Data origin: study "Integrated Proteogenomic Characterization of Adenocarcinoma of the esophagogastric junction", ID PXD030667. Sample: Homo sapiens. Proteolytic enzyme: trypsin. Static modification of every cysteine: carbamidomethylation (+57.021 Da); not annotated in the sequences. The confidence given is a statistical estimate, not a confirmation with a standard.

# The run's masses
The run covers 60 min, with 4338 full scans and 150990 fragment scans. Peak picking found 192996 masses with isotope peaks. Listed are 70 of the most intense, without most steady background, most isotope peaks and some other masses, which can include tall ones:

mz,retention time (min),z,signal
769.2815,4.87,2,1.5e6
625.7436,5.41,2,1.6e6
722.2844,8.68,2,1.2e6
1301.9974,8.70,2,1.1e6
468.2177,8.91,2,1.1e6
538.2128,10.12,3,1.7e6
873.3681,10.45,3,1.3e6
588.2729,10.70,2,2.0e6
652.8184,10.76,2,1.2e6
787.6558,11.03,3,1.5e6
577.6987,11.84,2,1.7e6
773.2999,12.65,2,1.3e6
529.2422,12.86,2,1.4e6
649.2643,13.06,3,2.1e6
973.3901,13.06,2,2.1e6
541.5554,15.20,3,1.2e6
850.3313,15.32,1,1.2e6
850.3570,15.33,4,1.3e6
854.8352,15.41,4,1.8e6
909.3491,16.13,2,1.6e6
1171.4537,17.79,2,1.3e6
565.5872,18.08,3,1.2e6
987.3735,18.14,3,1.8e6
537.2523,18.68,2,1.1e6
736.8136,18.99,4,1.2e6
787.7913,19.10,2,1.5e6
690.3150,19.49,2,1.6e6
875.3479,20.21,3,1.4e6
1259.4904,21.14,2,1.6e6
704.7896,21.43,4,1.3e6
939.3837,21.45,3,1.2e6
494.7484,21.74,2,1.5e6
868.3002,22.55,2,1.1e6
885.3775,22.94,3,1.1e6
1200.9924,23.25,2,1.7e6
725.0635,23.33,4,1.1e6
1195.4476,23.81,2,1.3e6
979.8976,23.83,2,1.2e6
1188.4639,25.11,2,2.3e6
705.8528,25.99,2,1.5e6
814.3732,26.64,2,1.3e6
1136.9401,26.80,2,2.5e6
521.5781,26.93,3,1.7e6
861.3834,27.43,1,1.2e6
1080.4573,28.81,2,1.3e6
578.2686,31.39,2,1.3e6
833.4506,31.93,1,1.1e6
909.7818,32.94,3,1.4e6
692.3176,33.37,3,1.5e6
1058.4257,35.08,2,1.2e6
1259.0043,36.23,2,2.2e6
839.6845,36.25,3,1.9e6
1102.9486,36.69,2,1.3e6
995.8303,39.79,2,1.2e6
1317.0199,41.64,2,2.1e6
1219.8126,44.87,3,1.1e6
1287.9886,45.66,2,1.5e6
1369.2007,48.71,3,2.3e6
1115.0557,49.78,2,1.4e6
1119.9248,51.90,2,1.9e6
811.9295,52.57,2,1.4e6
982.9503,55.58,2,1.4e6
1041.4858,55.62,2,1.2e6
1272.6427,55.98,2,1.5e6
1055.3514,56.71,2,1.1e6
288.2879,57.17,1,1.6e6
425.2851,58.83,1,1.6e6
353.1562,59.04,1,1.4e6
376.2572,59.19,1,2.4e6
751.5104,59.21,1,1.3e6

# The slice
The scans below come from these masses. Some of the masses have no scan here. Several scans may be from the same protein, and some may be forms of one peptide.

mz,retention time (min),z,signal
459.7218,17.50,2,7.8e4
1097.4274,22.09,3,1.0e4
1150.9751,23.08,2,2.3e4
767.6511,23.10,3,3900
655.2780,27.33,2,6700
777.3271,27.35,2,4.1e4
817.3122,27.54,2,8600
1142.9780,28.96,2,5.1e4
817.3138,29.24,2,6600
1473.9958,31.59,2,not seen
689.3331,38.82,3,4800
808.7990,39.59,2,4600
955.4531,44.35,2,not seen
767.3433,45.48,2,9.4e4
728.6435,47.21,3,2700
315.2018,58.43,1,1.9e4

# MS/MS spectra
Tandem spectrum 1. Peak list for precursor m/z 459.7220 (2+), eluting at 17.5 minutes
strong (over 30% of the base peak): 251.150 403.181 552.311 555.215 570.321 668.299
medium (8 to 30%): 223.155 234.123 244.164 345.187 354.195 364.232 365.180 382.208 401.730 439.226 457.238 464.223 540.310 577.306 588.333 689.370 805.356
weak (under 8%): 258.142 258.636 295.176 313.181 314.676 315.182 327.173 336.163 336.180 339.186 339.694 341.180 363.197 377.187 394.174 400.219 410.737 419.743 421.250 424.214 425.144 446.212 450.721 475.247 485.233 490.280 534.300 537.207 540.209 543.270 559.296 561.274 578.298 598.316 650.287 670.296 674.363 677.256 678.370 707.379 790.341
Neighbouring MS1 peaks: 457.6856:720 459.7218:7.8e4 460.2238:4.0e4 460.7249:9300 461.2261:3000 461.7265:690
Peak assignments: {"a2": 223.155, "y2": 244.164, "b2": 251.150, "internal LGS": 258.142, "y3-H3PO4": 313.181, "y7-H3PO4(2+)": 354.195, "b3": 364.232, "y7-H2O(2+)": 394.174, "y4-H3PO4": 400.219, "y7(2+)": 403.181, "parent-H3PO4(2+)": 410.737, "b4": 421.250, "internal LGSS[Phospho]": 425.144, "parent-H2O(2+)": 450.721, "y5-H3PO4": 457.238, "b5-H2O": 490.280, "y5-H2O": 537.207, "y5": 555.215, "y6-H3PO4": 570.321, "b6-H3PO4": 577.306, "y6-H2O": 650.287, "y6": 668.299, "b7-H3PO4": 674.363, "y7-H3PO4": 707.379, "y7": 805.356}
Peptide: IHLGSS[Phospho]PK
Estimated probability: 85%
Alternative assignments: IHLGS[Phospho]SPK (15%)
The site of the modification is ambiguous.
From: Kinetochore-associated protein DSN1 homolog (DSN1, Q9H410)

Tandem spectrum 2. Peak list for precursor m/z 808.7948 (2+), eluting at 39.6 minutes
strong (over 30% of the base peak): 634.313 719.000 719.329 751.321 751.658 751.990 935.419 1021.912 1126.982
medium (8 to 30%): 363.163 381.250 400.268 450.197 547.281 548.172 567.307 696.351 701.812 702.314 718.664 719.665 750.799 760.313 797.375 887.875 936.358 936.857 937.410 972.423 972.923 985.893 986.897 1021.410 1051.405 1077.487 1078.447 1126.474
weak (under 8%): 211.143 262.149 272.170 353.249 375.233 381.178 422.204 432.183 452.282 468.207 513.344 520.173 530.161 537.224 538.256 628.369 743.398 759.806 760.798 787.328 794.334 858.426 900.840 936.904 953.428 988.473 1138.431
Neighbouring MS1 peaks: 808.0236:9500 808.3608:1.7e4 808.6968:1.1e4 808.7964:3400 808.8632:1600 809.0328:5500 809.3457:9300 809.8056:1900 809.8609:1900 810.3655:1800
Peak assignments: {"y2": 262.149, "y3": 375.233, "b4-H3PO4": 381.178, "b5-H3PO4": 468.207, "y5": 547.281, "b5-H2O": 548.172, "y6": 634.313, "parent-H3PO4(2+)": 759.806, "parent-H3PO4(2+) 13C": 760.313, "y7": 797.375, "y9-H3PO4": 953.428, "y9": 1051.405, "y10": 1138.431}
Peptide: [Gln->pyro-Glu]-QLSS[Phospho]SS[Phospho]SYSGDISR
Estimated probability: 25%
Alternative assignments: [Gln->pyro-Glu]-QLSS[Phospho]SSS[Phospho]YSGDISR (20%); [Gln->pyro-Glu]-QLS[Phospho]SSS[Phospho]SYSGDISR (20%); [Gln->pyro-Glu]-QLS[Phospho]SSSS[Phospho]YSGDISR (20%)
The site of the modification is ambiguous.
From: Multidrug resistance-associated protein 1 (ABCC1, P33527)

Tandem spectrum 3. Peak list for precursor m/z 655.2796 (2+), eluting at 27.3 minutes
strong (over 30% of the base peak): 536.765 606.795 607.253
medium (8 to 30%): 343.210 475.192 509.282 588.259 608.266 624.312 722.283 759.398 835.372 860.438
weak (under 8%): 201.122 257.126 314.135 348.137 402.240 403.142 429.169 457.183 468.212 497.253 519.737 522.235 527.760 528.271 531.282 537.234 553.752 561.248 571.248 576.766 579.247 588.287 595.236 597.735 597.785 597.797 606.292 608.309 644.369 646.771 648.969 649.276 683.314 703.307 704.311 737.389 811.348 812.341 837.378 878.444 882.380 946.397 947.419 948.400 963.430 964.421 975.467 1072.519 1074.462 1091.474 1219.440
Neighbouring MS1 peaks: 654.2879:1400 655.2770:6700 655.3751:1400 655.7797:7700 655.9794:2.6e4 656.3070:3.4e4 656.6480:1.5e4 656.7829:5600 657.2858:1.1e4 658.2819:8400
Peak assignments: {"y3": 343.210, "b4-H2O": 457.183, "b4": 475.192, "y9-H3PO4(2+)": 497.253, "y5-H3PO4": 509.282, "y9-H2O(2+)": 537.234, "b5-NH3": 571.248, "b5": 588.287, "parent-H3PO4(2+)": 606.292, "y5": 607.253, "y6-H3PO4": 624.312, "parent-NH3(2+)": 646.771, "b6": 703.307, "y6": 722.283, "y7-H3PO4": 737.389, "y7": 835.372, "y8-NH3": 946.397, "y8": 963.430, "y9-NH3": 1074.462, "y9": 1091.474}
Peptide: SMQQLDPS[Phospho]PAR
Estimated probability: 99%
From: Kinetochore-associated protein DSN1 homolog (DSN1, Q9H410)

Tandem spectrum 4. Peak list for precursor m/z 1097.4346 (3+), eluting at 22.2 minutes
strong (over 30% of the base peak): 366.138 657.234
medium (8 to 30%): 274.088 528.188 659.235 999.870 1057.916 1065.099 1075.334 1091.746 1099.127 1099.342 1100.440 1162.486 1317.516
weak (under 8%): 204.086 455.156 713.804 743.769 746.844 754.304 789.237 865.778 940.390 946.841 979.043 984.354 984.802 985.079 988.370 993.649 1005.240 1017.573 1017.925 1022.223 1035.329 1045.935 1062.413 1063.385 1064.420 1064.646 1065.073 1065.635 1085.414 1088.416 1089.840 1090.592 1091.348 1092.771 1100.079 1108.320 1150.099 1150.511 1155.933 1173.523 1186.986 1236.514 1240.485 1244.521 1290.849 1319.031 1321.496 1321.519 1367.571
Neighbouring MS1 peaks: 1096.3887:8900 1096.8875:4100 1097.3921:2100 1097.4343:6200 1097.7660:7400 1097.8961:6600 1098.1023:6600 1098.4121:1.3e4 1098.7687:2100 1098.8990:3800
Peak assignments: none made
Peptide: none found

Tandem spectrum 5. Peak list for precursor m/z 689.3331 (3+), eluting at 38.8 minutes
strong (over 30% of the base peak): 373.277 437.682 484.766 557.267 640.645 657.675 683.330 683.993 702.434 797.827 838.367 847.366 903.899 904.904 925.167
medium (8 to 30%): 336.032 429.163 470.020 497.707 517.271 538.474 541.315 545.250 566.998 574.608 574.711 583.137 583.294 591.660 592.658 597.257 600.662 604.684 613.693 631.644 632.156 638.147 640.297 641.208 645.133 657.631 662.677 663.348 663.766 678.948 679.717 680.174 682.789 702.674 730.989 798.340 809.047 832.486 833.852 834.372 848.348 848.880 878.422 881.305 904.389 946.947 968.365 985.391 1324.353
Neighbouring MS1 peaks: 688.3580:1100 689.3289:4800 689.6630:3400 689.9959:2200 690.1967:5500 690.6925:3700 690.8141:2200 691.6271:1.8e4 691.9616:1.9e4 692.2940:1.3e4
Peak assignments: {"y3": 373.277, "b7(2+)": 429.163, "y8(2+)": 484.766, "y9(2+)": 541.315, "b5": 557.267, "b11(2+)": 682.789, "parent-H2O(3+)": 683.330, "y6": 702.434, "b13(2+)": 797.827, "b14-H2O(2+)": 838.367, "b14(2+)": 847.366, "b15(2+)": 903.899, "y16-NH3(2+)": 946.947, "b8-NH3": 968.365, "b8": 985.391}
Peptide: REVGDY[Phospho]GQLHETEVLLK
Estimated probability: 99%
From: Tyrosine-protein kinase JAK2 (JAK2, O60674)

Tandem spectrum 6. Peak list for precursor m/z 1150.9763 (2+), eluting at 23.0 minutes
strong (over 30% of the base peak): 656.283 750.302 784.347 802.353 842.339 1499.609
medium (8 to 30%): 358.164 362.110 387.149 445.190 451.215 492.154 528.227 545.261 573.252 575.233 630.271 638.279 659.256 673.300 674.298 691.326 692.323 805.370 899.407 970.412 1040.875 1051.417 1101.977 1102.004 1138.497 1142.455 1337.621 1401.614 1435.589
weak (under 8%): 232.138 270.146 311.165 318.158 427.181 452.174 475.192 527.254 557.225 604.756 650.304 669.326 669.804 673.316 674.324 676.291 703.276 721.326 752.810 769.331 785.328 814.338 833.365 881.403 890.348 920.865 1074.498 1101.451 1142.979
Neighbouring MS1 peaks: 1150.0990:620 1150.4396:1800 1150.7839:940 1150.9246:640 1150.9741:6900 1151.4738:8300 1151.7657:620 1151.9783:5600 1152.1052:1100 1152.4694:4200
Peak assignments: {"y2": 232.138, "internal PPS[Phospho]": 362.110, "internal EEQ": 387.149, "b4-H2O": 427.181, "b4": 445.190, "b5": 573.252, "b6-H2O": 656.283, "b6": 674.298, "y7-CH4SO": 721.326, "y15(2+)": 750.302, "b7-H2O": 784.347, "y7": 785.328, "b7": 802.353, "y16(2+)": 814.338, "y8": 842.339, "b8-H2O": 881.403, "b8": 899.407, "y10": 970.412, "y12-CH4SO": 1074.498, "y21(2+)": 1101.451, "parent-H3PO4(2+)": 1102.004, "y12": 1138.497, "parent-NH3(2+)": 1142.455, "y15-H3PO4": 1401.614, "y15": 1499.609}
Peptide: VSEEQTQPPS[Phospho]PAGAGM[Oxidation]STAM[Oxidation]GR
Estimated probability: 99%
From: Gamma-interferon-inducible protein 16 (IFI16, Q16666)

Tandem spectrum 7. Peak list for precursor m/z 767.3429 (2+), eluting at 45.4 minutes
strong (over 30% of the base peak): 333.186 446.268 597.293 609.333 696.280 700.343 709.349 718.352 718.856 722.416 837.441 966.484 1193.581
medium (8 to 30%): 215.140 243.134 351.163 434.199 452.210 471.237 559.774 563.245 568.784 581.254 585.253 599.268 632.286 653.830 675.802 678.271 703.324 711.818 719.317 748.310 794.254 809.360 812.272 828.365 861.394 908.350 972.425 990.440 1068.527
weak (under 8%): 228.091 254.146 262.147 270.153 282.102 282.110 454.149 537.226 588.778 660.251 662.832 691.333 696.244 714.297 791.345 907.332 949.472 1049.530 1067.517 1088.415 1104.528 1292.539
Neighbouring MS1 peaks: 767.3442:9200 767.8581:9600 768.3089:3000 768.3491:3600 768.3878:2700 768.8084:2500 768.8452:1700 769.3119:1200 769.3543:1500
Peak assignments: {"a2": 215.140, "b2": 243.134, "y2": 262.147, "y3": 333.186, "y4": 446.268, "y10-H3PO4(2+)": 568.784, "y11-H3PO4(2+)": 597.293, "b6-H3PO4": 599.268, "y5": 609.333, "y12-H3PO4(2+)": 653.830, "b7-H3PO4": 714.297, "parent-H3PO4(2+)": 718.352, "parent-H3PO4(2+) 13C": 718.856, "y6": 722.416, "b7-H2O": 794.254, "b7": 812.272, "y7": 837.441, "b8-H2O": 907.332, "y8": 966.484, "b9-H3PO4": 990.440, "y9-H2O": 1049.530, "b9": 1088.415, "y11-H3PO4": 1193.581}
Peptide: ELGS[Phospho]TEDIYLASR
Estimated probability: 75%
Alternative assignments: ELGST[Phospho]EDIYLASR (20%)
The site of the modification is ambiguous.
From: Disheveled-associated activator of morphogenesis 2 (DAAM2, Q86T65)

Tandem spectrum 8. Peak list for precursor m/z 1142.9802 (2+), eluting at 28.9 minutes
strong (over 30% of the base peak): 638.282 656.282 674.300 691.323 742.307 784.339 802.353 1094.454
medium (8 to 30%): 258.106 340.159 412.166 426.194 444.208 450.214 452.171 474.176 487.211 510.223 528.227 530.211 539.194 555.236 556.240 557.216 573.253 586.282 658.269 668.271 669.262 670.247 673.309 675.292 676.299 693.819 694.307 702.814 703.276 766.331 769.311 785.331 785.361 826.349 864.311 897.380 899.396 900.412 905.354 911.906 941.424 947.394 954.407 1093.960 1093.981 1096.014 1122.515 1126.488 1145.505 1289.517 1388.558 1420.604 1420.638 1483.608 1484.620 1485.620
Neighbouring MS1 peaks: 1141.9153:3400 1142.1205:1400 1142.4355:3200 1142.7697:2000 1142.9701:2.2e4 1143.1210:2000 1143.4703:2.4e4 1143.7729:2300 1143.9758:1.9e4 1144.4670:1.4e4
Against scan 6, the neutral mass is about 15.99 Da lighter. The peaks in common include scan 6's b5, b6, b7 and b8. Moved by the same mass, divided by the ion's charge: scan 6's y8 to 826.349, y10 to 954.407, y12 to 1122.515, y15 to 1483.608, y15(2+) to 742.307.
Peak assignments: {"internal EQ": 258.106, "y4": 450.214, "internal EQTQ": 487.211, "b5-H2O": 555.236, "b5": 573.253, "y6": 638.282, "b6-H2O": 656.282, "b6": 674.300, "y15(2+)": 742.307, "b7-H2O": 784.339, "b7-NH3": 785.331, "b7": 802.353, "y8": 826.349, "y9": 897.380, "b8": 899.396, "y10": 954.407, "parent-H3PO4(2+)": 1093.981, "y12": 1122.515, "y13": 1289.517, "b13": 1388.558, "y15": 1483.608, "y15 13C": 1484.620, "y15 13C2": 1485.620}
Peptide: VSEEQTQPPS[Phospho]PAGAGMSTAM[Oxidation]GR
Estimated probability: 95%
From: Gamma-interferon-inducible protein 16 (IFI16, Q16666)

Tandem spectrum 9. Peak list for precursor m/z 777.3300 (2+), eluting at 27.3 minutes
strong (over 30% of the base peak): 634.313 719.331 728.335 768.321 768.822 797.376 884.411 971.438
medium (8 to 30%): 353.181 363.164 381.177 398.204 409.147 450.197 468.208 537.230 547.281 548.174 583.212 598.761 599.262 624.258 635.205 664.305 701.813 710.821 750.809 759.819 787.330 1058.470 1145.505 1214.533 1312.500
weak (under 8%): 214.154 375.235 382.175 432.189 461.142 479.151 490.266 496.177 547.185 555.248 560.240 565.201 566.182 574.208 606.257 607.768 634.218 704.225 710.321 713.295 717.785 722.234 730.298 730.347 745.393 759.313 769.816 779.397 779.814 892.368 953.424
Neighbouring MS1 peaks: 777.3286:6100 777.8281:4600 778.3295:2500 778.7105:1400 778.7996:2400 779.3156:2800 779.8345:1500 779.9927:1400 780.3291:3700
Peak assignments: {"a2": 214.154, "y3": 375.235, "b4-H3PO4": 398.204, "b3": 409.147, "b4-NH3": 479.151, "y4": 490.266, "b4": 496.177, "y5": 547.281, "b5-H2O": 565.201, "b5-NH3": 566.182, "b5": 583.212, "y12-H3PO4(2+)": 607.768, "y6": 634.313, "y13-H3PO4(2+)": 664.305, "y13(2+)": 713.295, "parent-H3PO4(2+)": 728.335, "parent-H2O(2+)": 768.321, "parent-H2O(2+) 13C": 768.822, "y7": 797.376, "y8": 884.411, "y9-H2O": 953.424, "y9": 971.438, "y10": 1058.470, "y11": 1145.505, "y12-H3PO4": 1214.533, "y12": 1312.500}
Peptide: QLS[Phospho]SSSSYSGDISR
Estimated probability: 99%
From: Multidrug resistance-associated protein 1 (ABCC1, P33527)

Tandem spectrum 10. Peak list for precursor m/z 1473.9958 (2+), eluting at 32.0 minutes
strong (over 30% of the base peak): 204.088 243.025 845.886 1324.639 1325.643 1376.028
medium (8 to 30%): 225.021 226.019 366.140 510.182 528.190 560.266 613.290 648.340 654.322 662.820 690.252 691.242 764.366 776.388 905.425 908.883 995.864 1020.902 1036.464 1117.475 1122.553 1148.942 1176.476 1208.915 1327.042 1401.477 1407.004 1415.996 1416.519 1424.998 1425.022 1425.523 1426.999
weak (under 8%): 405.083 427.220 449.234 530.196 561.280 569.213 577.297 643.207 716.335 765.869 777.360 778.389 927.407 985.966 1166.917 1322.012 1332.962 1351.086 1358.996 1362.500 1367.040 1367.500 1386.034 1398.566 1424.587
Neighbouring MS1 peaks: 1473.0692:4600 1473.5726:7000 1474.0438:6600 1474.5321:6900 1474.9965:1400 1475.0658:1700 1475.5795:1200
Peak assignments: none made
Peptide: no peptide assigned

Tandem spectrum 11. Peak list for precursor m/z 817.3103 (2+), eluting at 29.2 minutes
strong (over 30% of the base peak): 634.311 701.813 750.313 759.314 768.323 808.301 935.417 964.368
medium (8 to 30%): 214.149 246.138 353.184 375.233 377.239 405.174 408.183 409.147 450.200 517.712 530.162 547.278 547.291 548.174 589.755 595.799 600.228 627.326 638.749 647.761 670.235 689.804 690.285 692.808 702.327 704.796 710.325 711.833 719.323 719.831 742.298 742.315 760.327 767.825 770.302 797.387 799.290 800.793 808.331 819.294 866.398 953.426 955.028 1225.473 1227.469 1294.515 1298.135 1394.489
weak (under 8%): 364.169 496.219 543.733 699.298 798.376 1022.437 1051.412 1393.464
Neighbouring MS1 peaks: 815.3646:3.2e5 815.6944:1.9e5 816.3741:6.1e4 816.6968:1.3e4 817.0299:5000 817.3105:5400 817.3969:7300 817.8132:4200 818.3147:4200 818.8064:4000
Against scan 9, the neutral mass is about 79.96 Da heavier. The peaks in common include scan 9's b3, y3, y5, y6 and y7. Moved by the same mass: scan 9's y8 to 964.368, y9 to 1051.412, y11 to 1225.473.
Peak assignments: {"y3": 375.233, "b3": 409.147, "y5": 547.278, "y6": 634.311, "y12-H3PO4(2+)": 647.761, "b6": 670.235, "parent-H3PO4(2+)": 768.323, "y7": 797.387, "parent-H2O(2+)": 808.301, "y8-H3PO4": 866.398, "y9-H3PO4": 953.426, "y8": 964.368, "y9": 1051.412, "y11": 1225.473, "y12-H3PO4": 1294.515}
Peptide: QLS[Phospho]SSSS[Phospho]YSGDISR
Estimated probability: 90%
Alternative assignments: QLS[Phospho]SSS[Phospho]SYSGDISR (5%)
The site of the modification is ambiguous.
From: Multidrug resistance-associated protein 1 (ABCC1, P33527)

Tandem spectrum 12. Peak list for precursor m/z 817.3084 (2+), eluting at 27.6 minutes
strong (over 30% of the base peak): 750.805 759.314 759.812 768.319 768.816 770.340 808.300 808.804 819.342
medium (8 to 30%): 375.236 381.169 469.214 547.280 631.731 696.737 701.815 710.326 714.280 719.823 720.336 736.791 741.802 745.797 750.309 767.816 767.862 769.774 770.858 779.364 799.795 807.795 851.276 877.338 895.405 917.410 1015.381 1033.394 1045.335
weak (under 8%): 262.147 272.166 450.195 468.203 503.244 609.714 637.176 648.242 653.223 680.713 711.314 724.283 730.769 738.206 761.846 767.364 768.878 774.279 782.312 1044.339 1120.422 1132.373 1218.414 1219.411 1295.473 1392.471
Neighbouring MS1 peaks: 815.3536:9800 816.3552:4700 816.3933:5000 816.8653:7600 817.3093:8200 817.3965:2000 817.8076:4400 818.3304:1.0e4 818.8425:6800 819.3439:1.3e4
Relative to scan 9, this peptide measures about 79.96 Da heavier. Shared peaks include that scan's y3 and y5. Moved by the same mass: that scan's y6 to 714.280, y7 to 877.338, y12 to 1392.471.
Peak assignments: {"y2": 262.147, "y3": 375.236, "b5": 503.244, "y5": 547.280, "y10(2+)": 609.714, "y11(2+)": 653.223, "y12(2+)": 696.737, "y6": 714.280, "parent-H3PO4(2+)": 768.319, "parent-H3PO4(2+) 13C": 768.816, "y7-H3PO4": 779.364, "parent-H2O(2+)": 808.300, "parent-NH3(2+)": 808.804, "y7": 877.338, "y9-H3PO4": 1033.394, "y8": 1044.339, "y10-H3PO4": 1120.422, "y10": 1218.414, "y10 13C": 1219.411, "y12": 1392.471}
Peptide: QLSSSSS[Phospho]YS[Phospho]GDISR
Estimated probability: 90%
Alternative assignments: QLSSSS[Phospho]SYS[Phospho]GDISR (10%)
The site of the modification is ambiguous.
From: Multidrug resistance-associated protein 1 (ABCC1, P33527)

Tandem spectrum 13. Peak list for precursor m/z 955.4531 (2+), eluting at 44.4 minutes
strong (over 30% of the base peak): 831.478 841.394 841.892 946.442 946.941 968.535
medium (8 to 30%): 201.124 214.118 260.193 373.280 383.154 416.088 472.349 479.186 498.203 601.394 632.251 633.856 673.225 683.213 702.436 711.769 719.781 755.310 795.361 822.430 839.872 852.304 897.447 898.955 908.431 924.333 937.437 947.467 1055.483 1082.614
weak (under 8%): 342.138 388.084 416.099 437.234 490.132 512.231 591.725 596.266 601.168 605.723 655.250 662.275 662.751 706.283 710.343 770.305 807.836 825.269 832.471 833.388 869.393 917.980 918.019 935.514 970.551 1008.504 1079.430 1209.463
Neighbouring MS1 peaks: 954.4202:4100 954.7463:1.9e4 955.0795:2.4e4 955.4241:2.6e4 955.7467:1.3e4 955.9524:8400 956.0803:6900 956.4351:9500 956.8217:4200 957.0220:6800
Compared with scan 5, the neutral mass is about 156.09 Da lighter. Shared peaks include that scan's y3 and y6. Moved by the same mass, divided by the ion's charge: scan 5's b13(2+) to 719.781 (b12(2+) here).
Peak assignments: {"a2": 201.124, "y2": 260.193, "y3": 373.280, "b4-H2O": 383.154, "y4": 472.349, "y5": 601.394, "y11(2+)": 633.856, "b11(2+)": 655.250, "b6-H2O": 683.213, "y6": 702.436, "b12(2+)": 719.781, "y7": 831.478, "y14(2+)": 841.394, "y14(2+) 13C": 841.892, "b8-H2O": 924.333, "parent-H2O(2+)": 946.442, "parent-NH3(2+)": 946.941, "y8": 968.535, "b9": 1079.430}
Peptide: EVGDY[Phospho]GQLHETEVLLK
Estimated probability: 99%
From: Tyrosine-protein kinase JAK2 (JAK2, O60674)

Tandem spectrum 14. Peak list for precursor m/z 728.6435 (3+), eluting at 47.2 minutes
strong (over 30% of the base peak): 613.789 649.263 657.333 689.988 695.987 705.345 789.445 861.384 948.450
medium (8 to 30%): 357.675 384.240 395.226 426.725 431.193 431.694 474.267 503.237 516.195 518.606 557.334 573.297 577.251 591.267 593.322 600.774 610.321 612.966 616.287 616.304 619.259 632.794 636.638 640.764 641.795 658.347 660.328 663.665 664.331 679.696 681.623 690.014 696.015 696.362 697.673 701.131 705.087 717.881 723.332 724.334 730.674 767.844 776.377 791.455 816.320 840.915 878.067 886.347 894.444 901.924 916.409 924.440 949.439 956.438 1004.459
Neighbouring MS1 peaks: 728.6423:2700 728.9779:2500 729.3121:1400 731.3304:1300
Peak assignments: {"b6-H2O(2+)": 357.675, "y7(2+)": 395.226, "b7(2+)": 431.193, "b7(2+) 13C": 431.694, "y5": 593.322, "b5": 619.259, "b11-H3PO4(2+)": 649.263, "parent-H3PO4(3+)": 695.987, "y7": 789.445, "b7": 861.384, "y16-H3PO4(2+)": 924.440, "y8": 956.438}
Peptide: THDHQLESS[Phospho]LS[Phospho]PVEVFAK
Estimated probability: 45%
Alternative assignments: THDHQLES[Phospho]SLS[Phospho]PVEVFAK (45%)
The site of the modification is ambiguous.
From: Kinetochore-associated protein DSN1 homolog (DSN1, Q9H410)

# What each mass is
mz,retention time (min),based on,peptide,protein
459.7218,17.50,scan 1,IHLGSS[Phospho]PK (site uncertain),DSN1
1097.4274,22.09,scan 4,not assigned,-
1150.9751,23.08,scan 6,VSEEQTQPPS[Phospho]PAGAGM[Oxidation]STAM[Oxidation]GR,IFI16
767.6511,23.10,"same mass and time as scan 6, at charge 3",VSEEQTQPPS[Phospho]PAGAGM[Oxidation]STAM[Oxidation]GR,IFI16
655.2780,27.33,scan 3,SMQQLDPS[Phospho]PAR,DSN1
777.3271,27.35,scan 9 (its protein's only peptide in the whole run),QLS[Phospho]SSSSYSGDISR,ABCC1 (rests on one peptide)
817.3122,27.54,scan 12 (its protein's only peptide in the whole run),QLSSSSS[Phospho]YS[Phospho]GDISR (site uncertain),ABCC1 (rests on one peptide)
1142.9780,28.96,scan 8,VSEEQTQPPS[Phospho]PAGAGMSTAM[Oxidation]GR,IFI16
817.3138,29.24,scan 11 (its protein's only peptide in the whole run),QLS[Phospho]SSSS[Phospho]YSGDISR (site uncertain),ABCC1 (rests on one peptide)
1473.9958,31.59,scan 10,not assigned,-
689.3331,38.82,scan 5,REVGDY[Phospho]GQLHETEVLLK,JAK2
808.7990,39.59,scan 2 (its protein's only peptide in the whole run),[Gln->pyro-Glu]-QLSS[Phospho]SS[Phospho]SYSGDISR (site uncertain),ABCC1 (rests on one peptide)
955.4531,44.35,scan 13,EVGDY[Phospho]GQLHETEVLLK,JAK2
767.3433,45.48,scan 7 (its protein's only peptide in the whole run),ELGS[Phospho]TEDIYLASR (site uncertain),DAAM2 (rests on one peptide)
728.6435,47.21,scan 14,THDHQLESS[Phospho]LS[Phospho]PVEVFAK (site uncertain),DSN1
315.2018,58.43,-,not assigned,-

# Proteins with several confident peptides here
- Scans 1, 3 and 14: 3 peptides of Kinetochore-associated protein DSN1 homolog (DSN1, Q9H410). These scans cover residues 20-37, 53-60 and 324-334 of its 356 residues.
- Scans 5 and 13: 2 peptides of Tyrosine-protein kinase JAK2 (JAK2, O60674). These scans cover residues 565-581 of its 1132 residues.